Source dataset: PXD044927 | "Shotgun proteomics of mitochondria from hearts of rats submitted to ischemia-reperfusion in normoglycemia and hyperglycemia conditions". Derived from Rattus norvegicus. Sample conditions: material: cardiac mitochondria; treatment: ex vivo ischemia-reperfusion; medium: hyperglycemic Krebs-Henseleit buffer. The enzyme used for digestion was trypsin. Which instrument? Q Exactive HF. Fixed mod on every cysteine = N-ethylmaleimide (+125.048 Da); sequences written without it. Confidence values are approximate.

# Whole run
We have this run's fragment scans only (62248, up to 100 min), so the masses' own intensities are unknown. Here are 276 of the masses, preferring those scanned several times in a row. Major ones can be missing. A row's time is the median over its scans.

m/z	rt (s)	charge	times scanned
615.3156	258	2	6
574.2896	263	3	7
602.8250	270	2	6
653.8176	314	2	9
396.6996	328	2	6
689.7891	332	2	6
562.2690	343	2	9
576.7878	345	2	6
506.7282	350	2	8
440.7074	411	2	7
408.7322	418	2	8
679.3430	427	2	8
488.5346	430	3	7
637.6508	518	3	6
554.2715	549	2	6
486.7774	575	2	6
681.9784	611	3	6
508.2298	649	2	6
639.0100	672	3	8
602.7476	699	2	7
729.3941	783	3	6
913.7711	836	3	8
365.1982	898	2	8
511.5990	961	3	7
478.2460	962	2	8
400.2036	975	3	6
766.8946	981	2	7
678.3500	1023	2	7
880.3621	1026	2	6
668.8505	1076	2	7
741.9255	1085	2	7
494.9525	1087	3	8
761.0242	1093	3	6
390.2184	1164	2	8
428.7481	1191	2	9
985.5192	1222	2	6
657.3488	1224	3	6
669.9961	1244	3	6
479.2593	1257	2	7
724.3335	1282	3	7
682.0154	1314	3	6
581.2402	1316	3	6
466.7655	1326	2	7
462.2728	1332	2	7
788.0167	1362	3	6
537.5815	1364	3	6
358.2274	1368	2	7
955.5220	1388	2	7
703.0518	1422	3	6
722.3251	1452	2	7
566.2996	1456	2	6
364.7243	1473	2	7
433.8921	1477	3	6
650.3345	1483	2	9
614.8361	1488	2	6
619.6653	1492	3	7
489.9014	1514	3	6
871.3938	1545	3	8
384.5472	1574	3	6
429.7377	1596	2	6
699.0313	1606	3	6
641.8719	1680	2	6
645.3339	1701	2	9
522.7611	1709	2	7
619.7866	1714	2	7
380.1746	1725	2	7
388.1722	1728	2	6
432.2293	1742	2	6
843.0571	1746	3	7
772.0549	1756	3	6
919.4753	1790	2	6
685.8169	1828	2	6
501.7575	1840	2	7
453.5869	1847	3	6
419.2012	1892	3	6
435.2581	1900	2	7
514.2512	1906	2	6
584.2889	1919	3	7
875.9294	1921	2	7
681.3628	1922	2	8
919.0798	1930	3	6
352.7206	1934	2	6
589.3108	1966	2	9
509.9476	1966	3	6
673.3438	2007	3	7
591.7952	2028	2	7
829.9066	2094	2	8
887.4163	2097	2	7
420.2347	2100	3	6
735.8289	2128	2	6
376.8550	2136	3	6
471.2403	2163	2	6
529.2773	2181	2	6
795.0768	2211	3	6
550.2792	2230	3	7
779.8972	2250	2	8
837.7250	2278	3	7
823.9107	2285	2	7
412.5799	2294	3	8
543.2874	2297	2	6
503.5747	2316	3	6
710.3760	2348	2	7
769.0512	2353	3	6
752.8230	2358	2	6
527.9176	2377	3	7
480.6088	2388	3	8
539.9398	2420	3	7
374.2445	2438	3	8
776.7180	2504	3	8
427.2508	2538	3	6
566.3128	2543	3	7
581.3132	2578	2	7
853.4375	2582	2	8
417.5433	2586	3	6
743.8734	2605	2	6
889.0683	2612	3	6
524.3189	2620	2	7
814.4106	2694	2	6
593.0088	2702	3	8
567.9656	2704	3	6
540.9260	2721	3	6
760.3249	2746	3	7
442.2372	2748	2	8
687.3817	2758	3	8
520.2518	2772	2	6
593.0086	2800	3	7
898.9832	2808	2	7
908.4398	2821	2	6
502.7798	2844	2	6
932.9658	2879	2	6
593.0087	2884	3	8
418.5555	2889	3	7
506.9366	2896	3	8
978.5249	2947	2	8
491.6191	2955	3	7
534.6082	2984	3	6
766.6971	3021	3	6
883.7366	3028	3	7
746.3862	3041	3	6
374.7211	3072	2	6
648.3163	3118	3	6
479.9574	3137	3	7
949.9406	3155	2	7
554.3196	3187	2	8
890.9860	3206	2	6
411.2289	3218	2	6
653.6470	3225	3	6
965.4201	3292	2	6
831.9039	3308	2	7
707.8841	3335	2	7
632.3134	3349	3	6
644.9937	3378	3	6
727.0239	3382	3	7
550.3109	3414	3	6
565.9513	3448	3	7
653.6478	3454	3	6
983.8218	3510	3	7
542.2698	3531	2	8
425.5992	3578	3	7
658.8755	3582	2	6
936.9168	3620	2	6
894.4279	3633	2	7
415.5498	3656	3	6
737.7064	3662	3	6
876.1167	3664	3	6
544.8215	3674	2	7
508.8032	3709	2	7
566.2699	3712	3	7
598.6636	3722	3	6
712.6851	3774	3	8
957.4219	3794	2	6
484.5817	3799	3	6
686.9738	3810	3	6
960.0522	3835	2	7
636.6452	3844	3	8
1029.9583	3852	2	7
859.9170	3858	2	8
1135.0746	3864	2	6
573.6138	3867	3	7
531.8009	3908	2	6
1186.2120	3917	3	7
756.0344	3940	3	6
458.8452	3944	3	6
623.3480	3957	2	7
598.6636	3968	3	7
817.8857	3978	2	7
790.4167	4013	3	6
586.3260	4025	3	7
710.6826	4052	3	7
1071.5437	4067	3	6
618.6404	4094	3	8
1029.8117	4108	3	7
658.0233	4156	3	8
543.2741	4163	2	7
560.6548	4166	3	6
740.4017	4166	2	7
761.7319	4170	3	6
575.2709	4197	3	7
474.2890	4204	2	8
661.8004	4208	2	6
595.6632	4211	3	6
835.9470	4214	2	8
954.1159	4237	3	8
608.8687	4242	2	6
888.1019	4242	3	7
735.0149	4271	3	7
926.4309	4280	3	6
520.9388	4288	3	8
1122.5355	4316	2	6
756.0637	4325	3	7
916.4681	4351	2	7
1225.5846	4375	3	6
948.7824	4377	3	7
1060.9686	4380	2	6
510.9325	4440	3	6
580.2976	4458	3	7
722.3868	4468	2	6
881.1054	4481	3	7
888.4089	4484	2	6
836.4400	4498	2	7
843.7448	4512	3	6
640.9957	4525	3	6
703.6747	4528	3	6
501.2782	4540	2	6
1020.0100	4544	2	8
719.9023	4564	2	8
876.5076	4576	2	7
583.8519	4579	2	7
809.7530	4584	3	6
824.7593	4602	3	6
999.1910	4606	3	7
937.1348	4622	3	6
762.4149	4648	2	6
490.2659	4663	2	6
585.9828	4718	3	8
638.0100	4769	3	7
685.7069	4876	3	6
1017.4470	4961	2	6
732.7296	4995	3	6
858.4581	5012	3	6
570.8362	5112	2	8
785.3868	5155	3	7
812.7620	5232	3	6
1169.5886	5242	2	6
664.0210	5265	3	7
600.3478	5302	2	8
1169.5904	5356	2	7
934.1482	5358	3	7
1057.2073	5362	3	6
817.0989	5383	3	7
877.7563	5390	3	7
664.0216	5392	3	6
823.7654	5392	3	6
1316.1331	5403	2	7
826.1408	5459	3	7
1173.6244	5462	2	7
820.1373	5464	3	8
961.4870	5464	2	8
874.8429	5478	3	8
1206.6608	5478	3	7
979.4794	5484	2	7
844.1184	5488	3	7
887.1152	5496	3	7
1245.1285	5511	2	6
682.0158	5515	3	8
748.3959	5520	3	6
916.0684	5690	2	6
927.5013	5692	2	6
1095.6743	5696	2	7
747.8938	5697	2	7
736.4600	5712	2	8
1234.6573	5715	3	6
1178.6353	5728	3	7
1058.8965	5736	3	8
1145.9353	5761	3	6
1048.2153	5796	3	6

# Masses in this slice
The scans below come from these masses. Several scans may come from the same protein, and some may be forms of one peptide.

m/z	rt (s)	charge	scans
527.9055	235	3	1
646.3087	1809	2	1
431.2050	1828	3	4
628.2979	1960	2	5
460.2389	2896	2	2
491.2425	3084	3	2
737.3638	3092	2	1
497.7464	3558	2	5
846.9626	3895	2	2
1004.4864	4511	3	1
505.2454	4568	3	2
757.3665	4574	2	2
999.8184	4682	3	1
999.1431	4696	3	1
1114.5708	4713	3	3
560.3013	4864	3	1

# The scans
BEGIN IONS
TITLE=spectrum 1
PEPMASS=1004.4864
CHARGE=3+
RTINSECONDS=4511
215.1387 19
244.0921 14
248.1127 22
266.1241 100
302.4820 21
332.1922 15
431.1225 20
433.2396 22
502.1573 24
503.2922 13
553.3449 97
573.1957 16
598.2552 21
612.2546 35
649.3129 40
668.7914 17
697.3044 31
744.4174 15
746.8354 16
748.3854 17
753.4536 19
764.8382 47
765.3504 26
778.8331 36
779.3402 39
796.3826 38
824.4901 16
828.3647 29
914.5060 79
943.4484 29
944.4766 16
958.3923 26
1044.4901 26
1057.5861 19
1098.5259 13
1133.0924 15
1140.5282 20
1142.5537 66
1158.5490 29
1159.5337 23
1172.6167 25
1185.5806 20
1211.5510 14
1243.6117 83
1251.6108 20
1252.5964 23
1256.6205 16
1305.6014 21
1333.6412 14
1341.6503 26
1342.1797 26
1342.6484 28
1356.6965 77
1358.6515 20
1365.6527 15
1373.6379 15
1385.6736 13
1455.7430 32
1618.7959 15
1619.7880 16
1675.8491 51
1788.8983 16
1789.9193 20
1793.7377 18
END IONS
Fragment ions: y(5) = 503.2922, y(9) = 914.5060, y(10) = 1142.5537, y(11) = 1243.6117, y(12) = 1356.6965, y(13) = 1455.7430, y(14) = 1618.7959, y(15) = 1675.8491, y(16) = 1788.8983, y(21)(2+) = 1251.6108, y(23)(2+) = 1373.6379, b(3) = 266.1241, b(10)(2+) = 612.2546, b(11)(2+) = 668.7914, b(12)(2+) = 697.3044, b(13)(2+) = 778.8331, b(14)(2+) = 828.3647, y(23)-CH4SO(2+) = 1341.6503, b(3)-H2O = 248.1127, int(LT) = 215.1387, int(NE) = 244.0921, int(LGYV) = 433.2396, b(13)(2+)+i = 779.3402, y(14)+i = 1619.7880
Best hit: AGHPFM(+15.99)WNEHLGYVLTCPSNLGTGLR
Match probability: 0.90

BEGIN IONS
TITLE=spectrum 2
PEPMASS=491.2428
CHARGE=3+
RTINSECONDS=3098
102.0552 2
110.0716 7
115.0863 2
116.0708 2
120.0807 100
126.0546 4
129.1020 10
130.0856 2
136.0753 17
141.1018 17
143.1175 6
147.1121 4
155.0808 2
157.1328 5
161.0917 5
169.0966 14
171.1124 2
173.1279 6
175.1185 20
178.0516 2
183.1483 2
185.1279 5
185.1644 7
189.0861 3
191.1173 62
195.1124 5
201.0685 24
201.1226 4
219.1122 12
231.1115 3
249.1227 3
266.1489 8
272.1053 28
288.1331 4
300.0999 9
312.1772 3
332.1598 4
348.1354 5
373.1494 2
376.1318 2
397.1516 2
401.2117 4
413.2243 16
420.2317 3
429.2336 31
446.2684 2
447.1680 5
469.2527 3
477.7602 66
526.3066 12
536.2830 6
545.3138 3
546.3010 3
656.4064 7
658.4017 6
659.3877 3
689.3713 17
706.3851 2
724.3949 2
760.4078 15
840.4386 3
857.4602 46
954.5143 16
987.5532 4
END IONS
Fragment ions: y(1) = 175.1185, y(2) = 312.1772, y(3) = 413.2243, y(4) = 526.3066, y(5) = 689.3713, y(6) = 760.4078, y(7) = 857.4602, y(7)(2+) = 429.2336, y(8) = 954.5143, y(8)(2+) = 477.7602, b(2) = 219.1122, b(3) = 447.1680, y(7)-NH3 = 840.4386, y(7)-H2O(2+) = 420.2317, a(2) = 191.1173, int(AP-CO) = 141.1018, int(AP) = 169.0966, int(PP) = 195.1124, int(APP) = 266.1489, int(CA-CO) = 272.1053, int(CA) = 300.0999, int(PAY) = 332.1598, int(FC-CO) = 348.1354, int(FC) = 376.1318, int(CAP) = 397.1516, imm H = 110.0716, imm F = 120.0807, imm Y = 136.0753
Best hit: AFCAPPAYLTHR
Match probability: 0.99

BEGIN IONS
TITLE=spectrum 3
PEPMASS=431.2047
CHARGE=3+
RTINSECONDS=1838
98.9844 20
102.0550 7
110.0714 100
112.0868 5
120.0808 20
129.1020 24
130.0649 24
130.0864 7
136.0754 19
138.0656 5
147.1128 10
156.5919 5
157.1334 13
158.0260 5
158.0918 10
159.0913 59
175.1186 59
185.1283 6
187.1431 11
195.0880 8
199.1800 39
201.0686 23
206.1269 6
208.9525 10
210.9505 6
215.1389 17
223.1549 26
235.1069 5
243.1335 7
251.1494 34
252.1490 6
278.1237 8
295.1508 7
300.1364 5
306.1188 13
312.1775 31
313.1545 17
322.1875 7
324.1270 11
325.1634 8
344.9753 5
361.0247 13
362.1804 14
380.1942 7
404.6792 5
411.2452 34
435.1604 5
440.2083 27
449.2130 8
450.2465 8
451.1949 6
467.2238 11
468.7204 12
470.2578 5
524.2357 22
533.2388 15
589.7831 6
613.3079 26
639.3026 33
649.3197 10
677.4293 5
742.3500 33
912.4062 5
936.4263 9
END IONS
Fragment ions: y(1) = 175.1186, y(2) = 312.1775, y(2)(2+) = 156.5919, y(3) = 411.2452, y(3)(2+) = 206.1269, y(4) = 639.3026, y(6) = 912.4062, b(2) = 251.1494, b(3) = 380.1942, b(4) = 467.2238, y(1)-NH3 = 158.0918, y(2)-NH3 = 295.1508, y(5)-NH3(2+) = 404.6792, b(3)-H2O = 362.1804, b(4)-H2O = 449.2130, a(2) = 223.1549, int(LE-CO) = 215.1389, int(LE) = 243.1335, imm E = 102.0550, imm H = 110.0714, imm R-NH3 = 112.0868, imm W = 159.0913
Best hit: HLESWCVHR
Match probability: 0.99

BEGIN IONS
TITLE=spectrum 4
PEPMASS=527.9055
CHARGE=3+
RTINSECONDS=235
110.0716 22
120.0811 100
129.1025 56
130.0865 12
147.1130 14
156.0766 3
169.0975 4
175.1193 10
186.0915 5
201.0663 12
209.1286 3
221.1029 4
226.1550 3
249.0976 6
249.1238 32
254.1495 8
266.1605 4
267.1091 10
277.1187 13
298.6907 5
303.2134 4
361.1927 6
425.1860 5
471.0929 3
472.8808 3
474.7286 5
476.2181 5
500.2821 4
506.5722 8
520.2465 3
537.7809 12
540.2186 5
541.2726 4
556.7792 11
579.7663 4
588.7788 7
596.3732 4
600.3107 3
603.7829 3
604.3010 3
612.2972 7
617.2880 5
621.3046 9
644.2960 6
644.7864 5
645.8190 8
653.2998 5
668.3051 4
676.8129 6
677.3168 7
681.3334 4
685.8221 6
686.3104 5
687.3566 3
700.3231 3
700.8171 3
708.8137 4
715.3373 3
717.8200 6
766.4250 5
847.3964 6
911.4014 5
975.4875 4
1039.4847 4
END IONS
Fragment ions: y(1) = 147.1130, y(3) = 425.1860, y(4) = 540.2186, y(5) = 668.3051, y(7) = 911.4014, y(8) = 1039.4847, y(8)(2+) = 520.2465, y(9)(2+) = 588.7788, y(10)(2+) = 653.2998, y(11)(2+) = 717.8200, b(2) = 277.1187, b(10)(2+) = 644.7864, y(1)-H2O = 129.1025, y(1)-NH3 = 130.0865, y(3)-CH4SO = 361.1927, y(4)-CH4SO = 476.2181, y(7)-CH4SO = 847.3964, y(8)-CH4SO = 975.4875, y(9)-CH4SO(2+) = 556.7792, y(9)-H2O(2+) = 579.7663, y(10)-CH4SO(2+) = 621.3046, y(10)-H2O(2+) = 644.2960, y(11)-CH4SO(2+) = 685.8221, y(11)-H2O(2+) = 708.8137, a(2) = 249.1238, prec-CH4SO(3+) = 506.5722, int(EH-H2O) = 249.0976, int(HK) = 266.1605, int(EH) = 267.1091, int(KNEK) = 500.2821, imm H = 110.0716, imm F = 120.0811
Best hit: FEEHKNEKDMM(+15.99)K
Match probability: 0.85
Also possible: FEEHKNEKDM(+15.99)MK, 0.15

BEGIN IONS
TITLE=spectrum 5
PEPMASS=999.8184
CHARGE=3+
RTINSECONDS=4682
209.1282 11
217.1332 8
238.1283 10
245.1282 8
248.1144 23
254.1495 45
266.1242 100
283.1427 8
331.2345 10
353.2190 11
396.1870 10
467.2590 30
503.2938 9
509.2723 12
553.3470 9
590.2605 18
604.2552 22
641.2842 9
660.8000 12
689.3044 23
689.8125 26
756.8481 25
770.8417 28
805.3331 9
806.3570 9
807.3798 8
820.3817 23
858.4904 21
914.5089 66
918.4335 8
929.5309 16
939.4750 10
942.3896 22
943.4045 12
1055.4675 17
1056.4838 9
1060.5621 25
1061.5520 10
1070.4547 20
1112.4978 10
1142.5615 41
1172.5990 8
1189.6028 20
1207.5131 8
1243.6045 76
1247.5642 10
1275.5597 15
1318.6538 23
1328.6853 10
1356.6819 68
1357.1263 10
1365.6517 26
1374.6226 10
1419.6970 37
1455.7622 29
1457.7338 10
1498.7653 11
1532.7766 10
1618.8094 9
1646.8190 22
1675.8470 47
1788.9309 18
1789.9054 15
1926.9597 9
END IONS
Fragment ions: y(5) = 503.2938, y(9) = 914.5089, y(10) = 1142.5615, y(11) = 1243.6045, y(12) = 1356.6819, y(13) = 1455.7622, y(14) = 1618.8094, y(15) = 1675.8470, y(16) = 1788.9309, y(23)(2+) = 1365.6517, b(3) = 266.1242, b(6) = 641.2842, b(9) = 1070.4547, b(10) = 1207.5131, b(10)(2+) = 604.2552, b(11)(2+) = 660.8000, b(12)(2+) = 689.3044, b(13)(2+) = 770.8417, b(14)(2+) = 820.3817, y(23)-NH3(2+) = 1357.1263, b(3)-H2O = 248.1144, b(16)-H2O(2+) = 918.4335, a(3) = 238.1283, int(PF-CO) = 217.1332, int(PF) = 245.1282, int(PFMWNE) = 805.3331, b(12)(2+)+i = 689.8125
Best hit: AGHPFMWNEHLGYVLTCPSNLGTGLR picked at isotope +2
Match probability: 0.90

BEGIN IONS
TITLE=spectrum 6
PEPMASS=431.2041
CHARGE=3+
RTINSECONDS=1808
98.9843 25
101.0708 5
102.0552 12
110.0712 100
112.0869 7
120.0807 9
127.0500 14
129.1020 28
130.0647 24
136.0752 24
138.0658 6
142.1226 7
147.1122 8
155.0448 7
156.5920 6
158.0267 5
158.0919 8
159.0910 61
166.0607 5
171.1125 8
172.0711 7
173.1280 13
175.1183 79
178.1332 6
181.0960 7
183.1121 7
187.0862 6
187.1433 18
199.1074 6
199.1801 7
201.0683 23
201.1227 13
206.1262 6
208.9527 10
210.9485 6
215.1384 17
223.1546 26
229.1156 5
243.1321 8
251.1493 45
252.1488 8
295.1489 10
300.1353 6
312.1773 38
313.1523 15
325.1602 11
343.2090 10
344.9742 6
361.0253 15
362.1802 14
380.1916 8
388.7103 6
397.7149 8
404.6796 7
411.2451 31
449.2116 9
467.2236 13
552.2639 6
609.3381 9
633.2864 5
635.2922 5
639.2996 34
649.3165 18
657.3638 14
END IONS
The same precursor as scan 3. The peaks in common include that scan's b(3), b(4), y(1), y(2), y(2)(2+), y(3), y(3)(2+) and y(4).
Fragment ions: y(1) = 175.1183, y(2) = 312.1773, y(2)(2+) = 156.5920, y(3) = 411.2451, y(3)(2+) = 206.1262, y(4) = 639.2996, b(2) = 251.1493, b(3) = 380.1916, b(4) = 467.2236, y(1)-NH3 = 158.0919, y(2)-NH3 = 295.1489, y(5)-NH3(2+) = 404.6796, b(3)-H2O = 362.1802, b(4)-H2O = 449.2116, b(5)-H2O = 635.2922, a(2) = 223.1546, int(LE-CO) = 215.1384, int(LE) = 243.1321, imm E = 102.0552, imm H = 110.0712, imm R-NH3 = 112.0869, imm W = 159.0910
Best hit: HLESWCVHR
Match probability: 0.99

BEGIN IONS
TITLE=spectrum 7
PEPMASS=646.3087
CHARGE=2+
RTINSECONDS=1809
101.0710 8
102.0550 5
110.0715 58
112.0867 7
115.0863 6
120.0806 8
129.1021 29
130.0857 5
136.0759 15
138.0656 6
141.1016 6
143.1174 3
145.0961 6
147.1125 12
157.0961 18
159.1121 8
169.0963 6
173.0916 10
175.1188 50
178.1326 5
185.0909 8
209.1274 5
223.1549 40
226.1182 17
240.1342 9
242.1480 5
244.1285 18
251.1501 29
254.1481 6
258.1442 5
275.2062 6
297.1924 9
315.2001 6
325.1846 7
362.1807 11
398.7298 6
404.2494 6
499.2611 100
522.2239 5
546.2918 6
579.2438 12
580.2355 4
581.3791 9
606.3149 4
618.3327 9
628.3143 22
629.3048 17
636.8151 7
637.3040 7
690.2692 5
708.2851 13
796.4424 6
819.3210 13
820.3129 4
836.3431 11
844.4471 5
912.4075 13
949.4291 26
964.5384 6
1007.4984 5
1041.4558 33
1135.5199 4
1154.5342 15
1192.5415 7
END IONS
Same neutral mass as scan 3, at another charge and at about the same time. Shared peaks include that scan's b(2), y(1) and y(6).
Fragment ions: y(1) = 175.1188, y(6) = 912.4075, y(7) = 1041.4558, y(8) = 1154.5342, b(2) = 251.1501, b(3)-H2O = 362.1807, a(2) = 223.1549, prec-H2O(2+) = 637.3040, imm E = 102.0550, imm H = 110.0715, imm R-NH3 = 112.0867
Best hit: HLESWCVHR
Match probability: 0.90

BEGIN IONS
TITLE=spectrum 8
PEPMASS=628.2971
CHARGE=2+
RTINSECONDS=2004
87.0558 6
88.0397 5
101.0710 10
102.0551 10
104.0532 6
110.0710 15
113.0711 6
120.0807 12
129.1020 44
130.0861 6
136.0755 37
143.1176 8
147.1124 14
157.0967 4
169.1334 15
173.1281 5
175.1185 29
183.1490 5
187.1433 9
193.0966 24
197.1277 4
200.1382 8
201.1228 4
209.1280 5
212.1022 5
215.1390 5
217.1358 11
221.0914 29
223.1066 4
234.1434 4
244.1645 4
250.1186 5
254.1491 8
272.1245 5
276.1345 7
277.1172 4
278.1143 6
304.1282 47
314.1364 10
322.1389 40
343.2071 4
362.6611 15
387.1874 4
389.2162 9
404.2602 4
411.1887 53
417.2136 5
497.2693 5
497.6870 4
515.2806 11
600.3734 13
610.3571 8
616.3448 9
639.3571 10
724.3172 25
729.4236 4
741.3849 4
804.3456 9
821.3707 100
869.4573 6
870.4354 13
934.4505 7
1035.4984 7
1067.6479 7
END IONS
Fragment ions: y(1) = 175.1185, y(5) = 724.3172, y(5)(2+) = 362.6611, y(6) = 821.3707, y(6)(2+) = 411.1887, y(7) = 934.4505, y(8) = 1035.4984, b(2) = 221.0914, b(3) = 322.1389, y(6)-NH3 = 804.3456, b(3)-H2O = 304.1282, b(4)-H2O = 417.2136, a(2) = 193.0966, int(TL-CO) = 187.1433, int(TL-H2O) = 197.1277, int(TL) = 215.1390, imm H = 110.0710, imm Y = 136.0755
Best hit: GYTLPPHCSR
Match probability: 0.99

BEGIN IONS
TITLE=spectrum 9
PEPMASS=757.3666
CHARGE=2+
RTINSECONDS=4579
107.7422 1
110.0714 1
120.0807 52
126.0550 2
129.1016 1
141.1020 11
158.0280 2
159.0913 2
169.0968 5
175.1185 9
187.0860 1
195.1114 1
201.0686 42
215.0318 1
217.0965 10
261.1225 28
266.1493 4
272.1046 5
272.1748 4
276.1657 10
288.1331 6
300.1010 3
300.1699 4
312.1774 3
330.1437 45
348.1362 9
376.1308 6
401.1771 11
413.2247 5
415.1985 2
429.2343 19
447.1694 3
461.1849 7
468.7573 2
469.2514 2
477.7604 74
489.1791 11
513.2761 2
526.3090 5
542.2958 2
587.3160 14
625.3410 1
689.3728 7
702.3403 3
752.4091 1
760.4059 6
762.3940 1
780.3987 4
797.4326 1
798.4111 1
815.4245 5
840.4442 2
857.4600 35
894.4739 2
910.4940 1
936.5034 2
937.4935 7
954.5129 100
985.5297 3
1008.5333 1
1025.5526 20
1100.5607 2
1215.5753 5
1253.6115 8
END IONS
Relative to scan 2, the neutral mass is about 42.01 Da heavier. Shared peaks include that scan's y(3), y(4), y(5), y(6), y(7), y(7)(2+), y(8) and y(8)(2+). Shifted by that mass: that scan's b(2) to 261.1225, b(3) to 489.1791.
Fragment ions: y(1) = 175.1185, y(2) = 312.1774, y(3) = 413.2247, y(4) = 526.3090, y(5) = 689.3728, y(6) = 760.4059, y(7) = 857.4600, y(7)(2+) = 429.2343, y(8) = 954.5129, y(8)(2+) = 477.7604, y(9) = 1025.5526, y(9)(2+) = 513.2761, y(10) = 1253.6115, b(2) = 261.1225, b(3) = 489.1791, y(8)-H2O = 936.5034, y(8)-NH3 = 937.4935, y(8)-H2O(2+) = 468.7573, y(8)-NH3(2+) = 469.2514, y(9)-NH3 = 1008.5333, a(3) = 461.1849, int(AP-CO) = 141.1020, int(AP) = 169.0968, int(PP) = 195.1114, int(APP) = 266.1493, int(CA-CO) = 272.1046, int(CA) = 300.1010, int(FC-CO) = 348.1362, int(FC) = 376.1308, int(FCA) = 447.1694, int(PPAYL) = 542.2958, imm H = 110.0714, imm F = 120.0807
Best hit: (+42.01)-AFCAPPAYLTHR
Match probability: 0.99

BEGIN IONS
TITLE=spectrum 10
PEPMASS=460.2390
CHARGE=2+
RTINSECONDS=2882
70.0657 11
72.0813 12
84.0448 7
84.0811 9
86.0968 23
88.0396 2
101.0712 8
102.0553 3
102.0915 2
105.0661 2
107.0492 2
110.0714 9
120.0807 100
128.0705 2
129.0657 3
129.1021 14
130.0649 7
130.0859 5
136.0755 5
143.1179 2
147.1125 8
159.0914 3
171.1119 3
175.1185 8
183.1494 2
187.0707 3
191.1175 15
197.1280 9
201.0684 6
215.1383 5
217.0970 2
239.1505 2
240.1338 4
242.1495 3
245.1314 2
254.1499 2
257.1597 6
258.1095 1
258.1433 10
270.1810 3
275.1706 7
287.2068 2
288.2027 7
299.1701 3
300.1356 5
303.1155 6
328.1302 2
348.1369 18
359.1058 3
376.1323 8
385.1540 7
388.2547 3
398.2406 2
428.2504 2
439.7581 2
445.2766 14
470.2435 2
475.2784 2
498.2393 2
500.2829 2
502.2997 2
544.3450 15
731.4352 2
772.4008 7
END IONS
Fragment ions: y(1) = 147.1125, y(2) = 275.1706, y(3) = 388.2547, y(4) = 445.2766, y(5) = 544.3450, y(6) = 772.4008, b(2) = 376.1323, y(1)-H2O = 129.1021, y(1)-NH3 = 130.0859, y(2)-H2O = 257.1597, y(2)-NH3 = 258.1433, y(4)-NH3 = 428.2504, a(2) = 348.1369, int(GL-CO) = 143.1179, int(GL) = 171.1119, int(LQ) = 242.1495, int(VGL) = 270.1810, int(GLQ) = 299.1701, int(CV-CO) = 300.1356, int(CV) = 328.1302, int(CVG) = 385.1540, int(VGLQ) = 398.2406, int(CVGL) = 498.2393, imm V = 72.0813, imm Q-NH3 = 84.0448, imm K-NH3 = 84.0811, imm L/I = 86.0968, imm Q = 101.0712, imm F = 120.0807
Best hit: FCVGLQK
Match probability: 0.99

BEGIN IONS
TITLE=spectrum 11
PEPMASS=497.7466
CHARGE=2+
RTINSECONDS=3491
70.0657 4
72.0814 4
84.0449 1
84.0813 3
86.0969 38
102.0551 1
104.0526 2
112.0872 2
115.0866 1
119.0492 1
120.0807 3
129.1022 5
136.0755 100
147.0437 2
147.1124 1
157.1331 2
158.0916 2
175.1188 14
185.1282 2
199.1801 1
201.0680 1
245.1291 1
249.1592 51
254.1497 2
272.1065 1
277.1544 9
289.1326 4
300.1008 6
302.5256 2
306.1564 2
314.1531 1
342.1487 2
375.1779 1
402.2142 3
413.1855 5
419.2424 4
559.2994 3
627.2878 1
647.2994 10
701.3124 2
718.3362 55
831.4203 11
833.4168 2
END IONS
Fragment ions: y(1) = 175.1188, y(2) = 306.1564, y(3) = 419.2424, y(4) = 647.2994, y(5) = 718.3362, y(6) = 831.4203, b(2) = 277.1544, y(1)-NH3 = 158.0916, y(2)-NH3 = 289.1326, y(3)-NH3 = 402.2142, y(5)-NH3 = 701.3124, a(2) = 249.1592, int(LA-CO) = 157.1331, int(LA) = 185.1282, int(LM) = 245.1291, int(AC-CO) = 272.1065, int(AC) = 300.1008, int(CL-CO) = 314.1531, int(CL) = 342.1487, int(LAC) = 413.1855, imm L/I = 86.0969, imm M = 104.0526, imm R-NH3 = 112.0872, imm Y = 136.0755
Best hit: YLACLMR
Match probability: 0.99

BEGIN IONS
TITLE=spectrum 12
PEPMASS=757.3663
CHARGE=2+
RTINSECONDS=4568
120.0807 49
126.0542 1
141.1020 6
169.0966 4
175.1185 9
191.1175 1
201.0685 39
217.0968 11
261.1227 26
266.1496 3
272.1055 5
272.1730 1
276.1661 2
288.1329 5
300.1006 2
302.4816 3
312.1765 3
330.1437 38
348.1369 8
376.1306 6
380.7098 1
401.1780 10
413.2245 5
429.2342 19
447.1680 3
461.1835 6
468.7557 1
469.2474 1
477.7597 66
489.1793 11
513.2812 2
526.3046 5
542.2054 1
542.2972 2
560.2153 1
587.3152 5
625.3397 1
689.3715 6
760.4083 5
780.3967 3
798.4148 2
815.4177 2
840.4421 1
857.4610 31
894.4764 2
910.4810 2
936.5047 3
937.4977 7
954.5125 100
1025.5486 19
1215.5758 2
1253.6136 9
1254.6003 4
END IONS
The same precursor as scan 9 and at about the same time. The peaks in common include that scan's y(6), y(7), y(7)(2+), y(8), y(8)(2+), y(9), y(9)(2+) and y(10).
Fragment ions: y(1) = 175.1185, y(2) = 312.1765, y(3) = 413.2245, y(4) = 526.3046, y(5) = 689.3715, y(6) = 760.4083, y(6)(2+) = 380.7098, y(7) = 857.4610, y(7)(2+) = 429.2342, y(8) = 954.5125, y(8)(2+) = 477.7597, y(9) = 1025.5486, y(9)(2+) = 513.2812, y(10) = 1253.6136, b(2) = 261.1227, b(3) = 489.1793, b(4) = 560.2153, y(7)-NH3 = 840.4421, y(8)-H2O = 936.5047, y(8)-H2O(2+) = 468.7557, y(8)-NH3(2+) = 469.2474, b(4)-H2O = 542.2054, a(3) = 461.1835, int(AP-CO) = 141.1020, int(AP) = 169.0966, int(APP) = 266.1496, int(CA-CO) = 272.1055, int(CA) = 300.1006, int(FC-CO) = 348.1369, int(FC) = 376.1306, int(FCA) = 447.1680, int(PPAYL) = 542.2972, imm F = 120.0807
Best hit: (+42.01)-AFCAPPAYLTHR
Match probability: 0.99

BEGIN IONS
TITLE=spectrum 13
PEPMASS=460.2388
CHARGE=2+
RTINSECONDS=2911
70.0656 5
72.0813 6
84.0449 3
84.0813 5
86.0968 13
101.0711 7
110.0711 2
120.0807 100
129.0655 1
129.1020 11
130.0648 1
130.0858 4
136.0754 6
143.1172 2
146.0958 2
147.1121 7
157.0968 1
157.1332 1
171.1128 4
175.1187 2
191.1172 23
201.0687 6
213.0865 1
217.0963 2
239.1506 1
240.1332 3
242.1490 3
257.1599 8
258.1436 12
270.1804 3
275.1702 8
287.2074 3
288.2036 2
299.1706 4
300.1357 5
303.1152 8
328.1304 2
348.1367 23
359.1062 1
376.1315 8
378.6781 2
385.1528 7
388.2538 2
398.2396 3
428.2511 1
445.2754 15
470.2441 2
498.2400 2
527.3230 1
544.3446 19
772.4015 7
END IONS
The same precursor as scan 10 and at about the same time. Recurring here: scan 10's b(2), y(1), y(2), y(3), y(4), y(5) and y(6).
Fragment ions: y(1) = 147.1121, y(2) = 275.1702, y(3) = 388.2538, y(4) = 445.2754, y(5) = 544.3446, y(6) = 772.4015, b(2) = 376.1315, y(1)-H2O = 129.1020, y(1)-NH3 = 130.0858, y(2)-H2O = 257.1599, y(2)-NH3 = 258.1436, y(4)-NH3 = 428.2511, a(2) = 348.1367, int(GL-CO) = 143.1172, int(VG) = 157.0968, int(GL) = 171.1128, int(LQ) = 242.1490, int(VGL) = 270.1804, int(GLQ) = 299.1706, int(CV-CO) = 300.1357, int(CV) = 328.1304, int(CVG) = 385.1528, int(VGLQ) = 398.2396, int(CVGL) = 498.2400, imm V = 72.0813, imm Q-NH3 = 84.0449, imm K-NH3 = 84.0813, imm L/I = 86.0968, imm Q = 101.0711, imm F = 120.0807
Best hit: FCVGLQK
Match probability: 0.99

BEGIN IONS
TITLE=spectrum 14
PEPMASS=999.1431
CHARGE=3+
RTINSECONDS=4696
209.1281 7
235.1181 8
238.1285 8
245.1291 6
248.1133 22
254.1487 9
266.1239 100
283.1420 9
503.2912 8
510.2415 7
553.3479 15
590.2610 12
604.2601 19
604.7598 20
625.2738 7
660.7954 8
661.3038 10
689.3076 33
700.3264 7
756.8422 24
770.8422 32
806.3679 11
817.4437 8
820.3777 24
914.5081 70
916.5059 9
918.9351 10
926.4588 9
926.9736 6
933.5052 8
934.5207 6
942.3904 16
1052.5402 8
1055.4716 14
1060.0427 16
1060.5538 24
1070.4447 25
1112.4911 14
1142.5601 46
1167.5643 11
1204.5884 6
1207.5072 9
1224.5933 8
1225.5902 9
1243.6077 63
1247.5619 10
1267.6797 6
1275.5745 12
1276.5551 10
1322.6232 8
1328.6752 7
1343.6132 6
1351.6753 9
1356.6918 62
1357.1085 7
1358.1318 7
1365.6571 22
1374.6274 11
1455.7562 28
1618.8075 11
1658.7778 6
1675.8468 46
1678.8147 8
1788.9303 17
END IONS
Compared with scan 1, this peptide measures about 16.03 Da lighter. Recurring here: scan 1's y(9), y(10), y(11), y(12), y(13), y(14), y(15) and y(16).
Fragment ions: y(5) = 503.2912, y(8) = 817.4437, y(9) = 914.5081, y(10) = 1142.5601, y(11) = 1243.6077, y(12) = 1356.6918, y(13) = 1455.7562, y(14) = 1618.8075, y(15) = 1675.8468, y(16) = 1788.9303, y(23)(2+) = 1365.6571, b(3) = 266.1239, b(5) = 510.2415, b(9) = 1070.4447, b(10) = 1207.5072, b(10)(2+) = 604.2601, b(11)(2+) = 660.7954, b(12)(2+) = 689.3076, b(13)(2+) = 770.8422, b(14)(2+) = 820.3777, b(22)(2+) = 1275.5745, y(11)-H2O = 1225.5902, b(3)-H2O = 248.1133, b(16)-NH3(2+) = 918.9351, a(3) = 238.1285, int(HP) = 235.1181, int(PF) = 245.1291, b(10)(2+)+i = 604.7598
Best hit: AGHPFMWNEHLGYVLTCPSNLGTGLR
Match probability: 0.90

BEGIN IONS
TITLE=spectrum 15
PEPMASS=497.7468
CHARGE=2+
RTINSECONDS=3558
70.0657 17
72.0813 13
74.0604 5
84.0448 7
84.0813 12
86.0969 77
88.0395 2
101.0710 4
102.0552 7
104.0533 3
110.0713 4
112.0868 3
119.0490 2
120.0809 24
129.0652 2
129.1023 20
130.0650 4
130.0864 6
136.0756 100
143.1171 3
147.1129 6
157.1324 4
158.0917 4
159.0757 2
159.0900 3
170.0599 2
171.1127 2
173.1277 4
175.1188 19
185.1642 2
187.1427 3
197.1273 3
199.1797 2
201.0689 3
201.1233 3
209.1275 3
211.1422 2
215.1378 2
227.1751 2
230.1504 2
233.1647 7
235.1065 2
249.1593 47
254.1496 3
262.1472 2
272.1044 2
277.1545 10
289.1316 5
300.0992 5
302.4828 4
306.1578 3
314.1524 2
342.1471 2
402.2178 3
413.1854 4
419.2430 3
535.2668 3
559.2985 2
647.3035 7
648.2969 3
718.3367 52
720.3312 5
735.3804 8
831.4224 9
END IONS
Same precursor as scan 11. Shared peaks include scan 11's b(2), y(1), y(2), y(3), y(4), y(5) and y(6).
Fragment ions: y(1) = 175.1188, y(2) = 306.1578, y(3) = 419.2430, y(4) = 647.3035, y(5) = 718.3367, y(6) = 831.4224, b(2) = 277.1545, y(1)-NH3 = 158.0917, y(2)-NH3 = 289.1316, y(3)-NH3 = 402.2178, a(2) = 249.1593, int(AC-CO) = 272.1044, int(AC) = 300.0992, int(CL-CO) = 314.1524, int(CL) = 342.1471, int(LAC) = 413.1854, imm L/I = 86.0969, imm M = 104.0533, imm R-NH3 = 112.0868, imm Y = 136.0756
Best hit: YLACLMR
Match probability: 0.99

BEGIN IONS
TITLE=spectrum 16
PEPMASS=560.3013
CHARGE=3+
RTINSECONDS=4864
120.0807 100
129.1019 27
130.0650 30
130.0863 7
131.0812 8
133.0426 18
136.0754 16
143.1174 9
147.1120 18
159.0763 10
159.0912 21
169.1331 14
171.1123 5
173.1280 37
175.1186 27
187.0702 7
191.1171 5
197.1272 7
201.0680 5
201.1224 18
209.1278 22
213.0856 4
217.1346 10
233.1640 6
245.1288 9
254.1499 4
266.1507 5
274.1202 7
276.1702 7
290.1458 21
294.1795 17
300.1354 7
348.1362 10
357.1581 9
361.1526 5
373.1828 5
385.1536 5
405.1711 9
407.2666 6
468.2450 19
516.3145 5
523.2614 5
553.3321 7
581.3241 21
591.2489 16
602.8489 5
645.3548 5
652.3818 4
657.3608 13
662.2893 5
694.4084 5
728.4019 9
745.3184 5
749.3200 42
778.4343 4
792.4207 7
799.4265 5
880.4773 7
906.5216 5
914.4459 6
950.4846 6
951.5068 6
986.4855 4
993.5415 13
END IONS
Fragment ions: y(1) = 147.1120, y(2) = 294.1795, y(3) = 407.2666, y(6) = 778.4343, y(7) = 906.5216, y(10)(2+) = 602.8489, y(11)(2+) = 652.3818, y(1)-H2O = 129.1019, y(1)-NH3 = 130.0863, y(2)-H2O = 276.1702, a(2) = 348.1362, int(CVG) = 385.1536, imm F = 120.0807
Best hit: FCVGLQKIEEIFK
Match probability: 0.99

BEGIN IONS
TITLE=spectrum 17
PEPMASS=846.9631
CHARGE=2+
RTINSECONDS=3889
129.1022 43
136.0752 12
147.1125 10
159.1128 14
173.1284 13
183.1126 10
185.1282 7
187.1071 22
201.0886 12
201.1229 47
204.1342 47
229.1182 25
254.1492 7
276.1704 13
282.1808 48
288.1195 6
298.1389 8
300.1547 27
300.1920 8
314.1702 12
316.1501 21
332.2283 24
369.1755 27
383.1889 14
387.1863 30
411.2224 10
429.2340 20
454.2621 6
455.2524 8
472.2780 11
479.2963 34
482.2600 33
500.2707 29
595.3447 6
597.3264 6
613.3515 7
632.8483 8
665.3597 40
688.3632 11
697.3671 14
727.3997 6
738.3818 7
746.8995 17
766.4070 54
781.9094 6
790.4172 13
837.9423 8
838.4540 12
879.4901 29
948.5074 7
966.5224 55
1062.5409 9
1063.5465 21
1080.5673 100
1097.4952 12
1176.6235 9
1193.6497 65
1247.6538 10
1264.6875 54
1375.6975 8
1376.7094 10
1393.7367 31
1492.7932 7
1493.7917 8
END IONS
Fragment ions: y(1) = 147.1125, y(2) = 204.1342, y(3) = 332.2283, y(4) = 479.2963, y(6) = 665.3597, y(7) = 766.4070, y(8) = 879.4901, y(9) = 966.5224, y(10) = 1080.5673, y(11) = 1193.6497, y(11)(2+) = 597.3264, y(12) = 1264.6875, y(12)(2+) = 632.8483, y(13) = 1393.7367, y(13)(2+) = 697.3671, y(14) = 1492.7932, y(14)(2+) = 746.8995, y(15)(2+) = 790.4172, b(2) = 201.1229, b(3) = 300.1920, b(4) = 429.2340, b(5) = 500.2707, b(6) = 613.3515, b(7) = 727.3997, y(1)-H2O = 129.1022, y(2)-NH3 = 187.1071, y(9)-H2O = 948.5074, y(10)-NH3 = 1063.5465, y(11)-NH3 = 1176.6235, y(12)-NH3 = 1247.6538, y(13)-NH3 = 1376.7094, y(13)-H2O(2+) = 688.3632, y(14)-NH3(2+) = 738.3818, y(15)-NH3(2+) = 781.9094, b(2)-H2O = 183.1126, b(3)-H2O = 282.1808, b(4)-H2O = 411.2224, b(5)-H2O = 482.2600, b(6)-H2O = 595.3447, a(2) = 173.1284, a(5) = 472.2780, prec-NH3(2+) = 838.4540, int(AL) = 185.1282, int(EA) = 201.0886, int(VE) = 229.1182, int(FK) = 276.1704, int(TGE) = 288.1195, int(SVE-H2O) = 298.1389, int(VEA) = 300.1547, int(EAL) = 314.1702, int(SVE) = 316.1501, int(SVEA) = 387.1863, y(14)+i = 1493.7917
Best hit: LSVEALNSLTGEFKGK
Match probability: 0.99

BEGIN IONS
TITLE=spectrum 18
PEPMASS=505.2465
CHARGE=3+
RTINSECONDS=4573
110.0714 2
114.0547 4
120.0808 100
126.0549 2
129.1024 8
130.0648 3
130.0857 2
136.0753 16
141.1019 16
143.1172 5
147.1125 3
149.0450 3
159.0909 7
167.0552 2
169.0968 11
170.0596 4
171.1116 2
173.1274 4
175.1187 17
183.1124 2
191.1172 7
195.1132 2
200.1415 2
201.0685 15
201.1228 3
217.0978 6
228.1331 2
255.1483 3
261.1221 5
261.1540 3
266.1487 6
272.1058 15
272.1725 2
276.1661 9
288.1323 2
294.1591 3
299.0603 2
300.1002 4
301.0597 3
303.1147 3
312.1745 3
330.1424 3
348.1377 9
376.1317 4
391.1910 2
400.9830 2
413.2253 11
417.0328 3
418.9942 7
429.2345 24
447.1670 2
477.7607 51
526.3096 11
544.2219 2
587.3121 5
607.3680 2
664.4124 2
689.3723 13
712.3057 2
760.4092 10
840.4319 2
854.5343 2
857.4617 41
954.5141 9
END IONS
Same neutral mass as scan 12, at another charge and at about the same time. Shared peaks include that scan's y(3), y(4), y(5), y(6), y(7), y(7)(2+), y(8) and y(8)(2+).
Fragment ions: y(1) = 175.1187, y(2) = 312.1745, y(3) = 413.2253, y(4) = 526.3096, y(5) = 689.3723, y(6) = 760.4092, y(7) = 857.4617, y(7)(2+) = 429.2345, y(8) = 954.5141, y(8)(2+) = 477.7607, b(1) = 114.0547, b(2) = 261.1221, y(4)-NH3(2+) = 255.1483, y(7)-NH3 = 840.4319, int(AP-CO) = 141.1019, int(AP) = 169.0968, int(PP) = 195.1132, int(APP) = 266.1487, int(CA-CO) = 272.1058, int(CA) = 300.1002, int(FC-CO) = 348.1377, int(FC) = 376.1317, int(FCA) = 447.1670, int(FCAP) = 544.2219, imm H = 110.0714, imm F = 120.0808, imm Y = 136.0753
Best hit: (+42.01)-AFCAPPAYLTHR
Match probability: 0.99

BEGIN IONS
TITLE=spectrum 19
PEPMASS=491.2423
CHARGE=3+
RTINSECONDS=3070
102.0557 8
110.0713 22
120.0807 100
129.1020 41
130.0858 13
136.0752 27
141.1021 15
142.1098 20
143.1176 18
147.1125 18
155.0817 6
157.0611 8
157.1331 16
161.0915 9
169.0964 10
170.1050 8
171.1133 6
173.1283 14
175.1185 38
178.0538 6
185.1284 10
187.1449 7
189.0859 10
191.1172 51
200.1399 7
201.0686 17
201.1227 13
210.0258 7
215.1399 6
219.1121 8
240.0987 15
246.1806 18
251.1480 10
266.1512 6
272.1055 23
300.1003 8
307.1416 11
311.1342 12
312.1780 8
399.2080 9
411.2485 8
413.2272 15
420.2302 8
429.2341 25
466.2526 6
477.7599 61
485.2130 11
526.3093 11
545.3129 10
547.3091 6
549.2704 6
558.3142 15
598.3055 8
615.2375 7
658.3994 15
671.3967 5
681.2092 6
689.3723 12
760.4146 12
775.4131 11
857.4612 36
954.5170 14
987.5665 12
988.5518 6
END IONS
Same precursor as scan 2 and at about the same time. The peaks in common include scan 2's y(3), y(4), y(5), y(6), y(7), y(7)(2+), y(8) and y(8)(2+).
Fragment ions: y(1) = 175.1185, y(2) = 312.1780, y(3) = 413.2272, y(4) = 526.3093, y(5) = 689.3723, y(6) = 760.4146, y(7) = 857.4612, y(7)(2+) = 429.2341, y(8) = 954.5170, y(8)(2+) = 477.7599, b(2) = 219.1121, y(7)-H2O(2+) = 420.2302, a(2) = 191.1172, int(AP-CO) = 141.1021, int(AP) = 169.0964, int(LT-CO) = 187.1449, int(LT) = 215.1399, int(APP) = 266.1512, int(CA-CO) = 272.1055, int(CA) = 300.1003, imm H = 110.0713, imm F = 120.0807, imm Y = 136.0752
Best hit: AFCAPPAYLTHR
Match probability: 0.99

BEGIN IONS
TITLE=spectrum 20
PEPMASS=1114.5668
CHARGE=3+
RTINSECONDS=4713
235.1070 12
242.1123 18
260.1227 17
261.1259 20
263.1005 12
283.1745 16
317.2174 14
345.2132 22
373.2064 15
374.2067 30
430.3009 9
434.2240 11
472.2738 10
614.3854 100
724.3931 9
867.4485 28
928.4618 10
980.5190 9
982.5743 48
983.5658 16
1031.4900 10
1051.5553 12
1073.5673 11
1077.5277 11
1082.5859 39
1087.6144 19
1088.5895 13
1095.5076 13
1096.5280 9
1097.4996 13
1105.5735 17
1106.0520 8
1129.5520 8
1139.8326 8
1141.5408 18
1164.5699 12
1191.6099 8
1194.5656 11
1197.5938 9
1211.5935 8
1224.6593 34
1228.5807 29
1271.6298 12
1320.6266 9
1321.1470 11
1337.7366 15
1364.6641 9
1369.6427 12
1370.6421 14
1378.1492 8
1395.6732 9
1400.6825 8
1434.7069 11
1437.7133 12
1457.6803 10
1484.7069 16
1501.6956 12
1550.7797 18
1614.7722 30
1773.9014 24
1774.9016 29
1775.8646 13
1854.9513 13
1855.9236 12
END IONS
Fragment ions: no ion series assigned
Best hit: not identified

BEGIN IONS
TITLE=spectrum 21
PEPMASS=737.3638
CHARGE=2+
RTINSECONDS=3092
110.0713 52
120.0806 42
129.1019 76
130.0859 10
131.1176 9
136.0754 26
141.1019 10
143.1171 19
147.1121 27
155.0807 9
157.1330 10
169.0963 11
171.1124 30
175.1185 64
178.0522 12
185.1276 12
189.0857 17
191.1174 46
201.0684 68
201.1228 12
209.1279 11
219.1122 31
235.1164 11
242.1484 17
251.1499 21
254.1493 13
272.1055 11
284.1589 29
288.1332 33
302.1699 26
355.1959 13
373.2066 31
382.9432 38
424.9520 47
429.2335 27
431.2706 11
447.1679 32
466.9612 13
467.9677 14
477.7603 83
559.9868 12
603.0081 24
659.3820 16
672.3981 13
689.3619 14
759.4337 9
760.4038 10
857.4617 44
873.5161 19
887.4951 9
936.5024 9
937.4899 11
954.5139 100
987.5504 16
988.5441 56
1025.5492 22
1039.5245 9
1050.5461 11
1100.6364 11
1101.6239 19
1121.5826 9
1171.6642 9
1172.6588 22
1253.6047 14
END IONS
Fragment ions: y(1) = 175.1185, y(6) = 760.4038, y(7) = 857.4617, y(7)(2+) = 429.2335, y(8) = 954.5139, y(8)(2+) = 477.7603, y(9) = 1025.5492, y(10) = 1253.6047, b(2) = 219.1122, b(3) = 447.1679, y(8)-H2O = 936.5024, y(8)-NH3 = 937.4899, a(2) = 191.1174, int(AP-CO) = 141.1019, int(AP) = 169.0963, imm H = 110.0713, imm F = 120.0806, imm Y = 136.0754
Best hit: AFCAPPAYLTHR picked at isotope +2
Match probability: 0.99

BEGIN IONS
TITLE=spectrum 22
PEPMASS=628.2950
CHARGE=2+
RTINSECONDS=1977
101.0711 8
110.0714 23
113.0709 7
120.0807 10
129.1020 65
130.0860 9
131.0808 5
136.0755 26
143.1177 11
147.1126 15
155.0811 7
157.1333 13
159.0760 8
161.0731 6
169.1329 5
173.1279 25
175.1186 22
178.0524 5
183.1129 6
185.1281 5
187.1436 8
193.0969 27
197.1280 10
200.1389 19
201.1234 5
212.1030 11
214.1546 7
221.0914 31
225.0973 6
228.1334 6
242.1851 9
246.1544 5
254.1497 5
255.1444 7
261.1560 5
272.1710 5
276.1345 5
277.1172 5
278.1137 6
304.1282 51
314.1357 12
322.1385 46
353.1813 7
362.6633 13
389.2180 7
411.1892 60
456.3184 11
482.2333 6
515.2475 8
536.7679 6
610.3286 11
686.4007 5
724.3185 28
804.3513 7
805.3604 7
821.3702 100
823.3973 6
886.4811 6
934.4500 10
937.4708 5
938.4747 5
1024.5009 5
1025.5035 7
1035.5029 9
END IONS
Same precursor as scan 8 and at about the same time. Shared peaks include that scan's b(3), y(1), y(5), y(5)(2+), y(6), y(6)(2+), y(7) and y(8).
Fragment ions: y(1) = 175.1186, y(5) = 724.3185, y(5)(2+) = 362.6633, y(6) = 821.3702, y(6)(2+) = 411.1892, y(7) = 934.4500, y(8) = 1035.5029, b(2) = 221.0914, b(3) = 322.1385, y(6)-NH3 = 804.3513, b(3)-H2O = 304.1282, a(2) = 193.0969, imm H = 110.0714, imm Y = 136.0755
Best hit: GYTLPPHCSR
Match probability: 0.90

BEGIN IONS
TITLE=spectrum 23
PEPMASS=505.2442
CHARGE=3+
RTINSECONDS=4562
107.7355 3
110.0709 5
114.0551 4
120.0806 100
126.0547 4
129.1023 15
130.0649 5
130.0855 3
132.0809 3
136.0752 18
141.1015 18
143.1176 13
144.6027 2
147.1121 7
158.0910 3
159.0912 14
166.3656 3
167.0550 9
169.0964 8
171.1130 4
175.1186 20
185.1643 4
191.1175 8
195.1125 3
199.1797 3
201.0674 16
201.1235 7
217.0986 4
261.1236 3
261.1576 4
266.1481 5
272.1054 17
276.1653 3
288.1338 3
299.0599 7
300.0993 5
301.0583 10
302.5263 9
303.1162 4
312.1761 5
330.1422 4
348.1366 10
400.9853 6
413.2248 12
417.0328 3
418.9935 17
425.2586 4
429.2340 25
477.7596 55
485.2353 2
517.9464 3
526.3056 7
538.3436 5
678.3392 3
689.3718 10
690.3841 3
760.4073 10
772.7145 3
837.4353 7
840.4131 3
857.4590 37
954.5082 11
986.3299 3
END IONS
Same precursor as scan 18 and at about the same time. Shared peaks include scan 18's y(3), y(4), y(5), y(6), y(7), y(7)(2+), y(8) and y(8)(2+).
Fragment ions: y(1) = 175.1186, y(2) = 312.1761, y(3) = 413.2248, y(4) = 526.3056, y(5) = 689.3718, y(6) = 760.4073, y(7) = 857.4590, y(7)(2+) = 429.2340, y(8) = 954.5082, y(8)(2+) = 477.7596, b(1) = 114.0551, b(2) = 261.1236, y(1)-NH3 = 158.0910, int(AP-CO) = 141.1015, int(AP) = 169.0964, int(PP) = 195.1125, int(APP) = 266.1481, int(CA-CO) = 272.1054, int(CA) = 300.0993, imm H = 110.0709, imm F = 120.0806, imm Y = 136.0752
Best hit: (+42.01)-AFCAPPAYLTHR
Match probability: 0.90

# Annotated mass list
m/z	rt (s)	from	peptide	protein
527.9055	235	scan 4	FEEHKNEKDMM(+15.99)K (site uncertain)	Ndufb9
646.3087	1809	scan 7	HLESWCVHR	Ndufb9
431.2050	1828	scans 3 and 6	HLESWCVHR	Ndufb9
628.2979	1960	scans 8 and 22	GYTLPPHCSR	Ckm
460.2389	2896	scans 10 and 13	FCVGLQK	Ckm
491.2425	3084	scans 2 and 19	AFCAPPAYLTHR	Ndufb9
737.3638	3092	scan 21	AFCAPPAYLTHR picked at isotope +2	Ndufb9
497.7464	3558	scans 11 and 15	YLACLMR	Ndufb9
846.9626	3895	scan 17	LSVEALNSLTGEFKGK	Ckm
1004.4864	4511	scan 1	AGHPFM(+15.99)WNEHLGYVLTCPSNLGTGLR	Ckm
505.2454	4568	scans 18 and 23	(+42.01)-AFCAPPAYLTHR	Ndufb9
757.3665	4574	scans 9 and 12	(+42.01)-AFCAPPAYLTHR	Ndufb9
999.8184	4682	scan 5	AGHPFMWNEHLGYVLTCPSNLGTGLR picked at isotope +2	Ckm
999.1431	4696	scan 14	AGHPFMWNEHLGYVLTCPSNLGTGLR	Ckm
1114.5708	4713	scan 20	unlabelled	-
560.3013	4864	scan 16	FCVGLQKIEEIFK	Ckm

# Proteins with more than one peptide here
- Scans 1, 5, 8, 10, 13, 14, 16, 17 and 22: 5 peptides of Creatine kinase M-type (Ckm, P00564). These scans cover residues 139-148, 157-172, 253-265 and 267-292 of its 381 residues.
- Scans 2, 3, 4, 6, 7, 9, 11, 12, 15, 18, 19, 21 and 23: 4 peptides of NADH dehydrogenase [ubiquinone] 1 beta subcomplex subunit 9 (Ndufb9, B5DER0). These scans cover residues 2-13, 26-34, 39-45 and 48-59 of its 179 residues.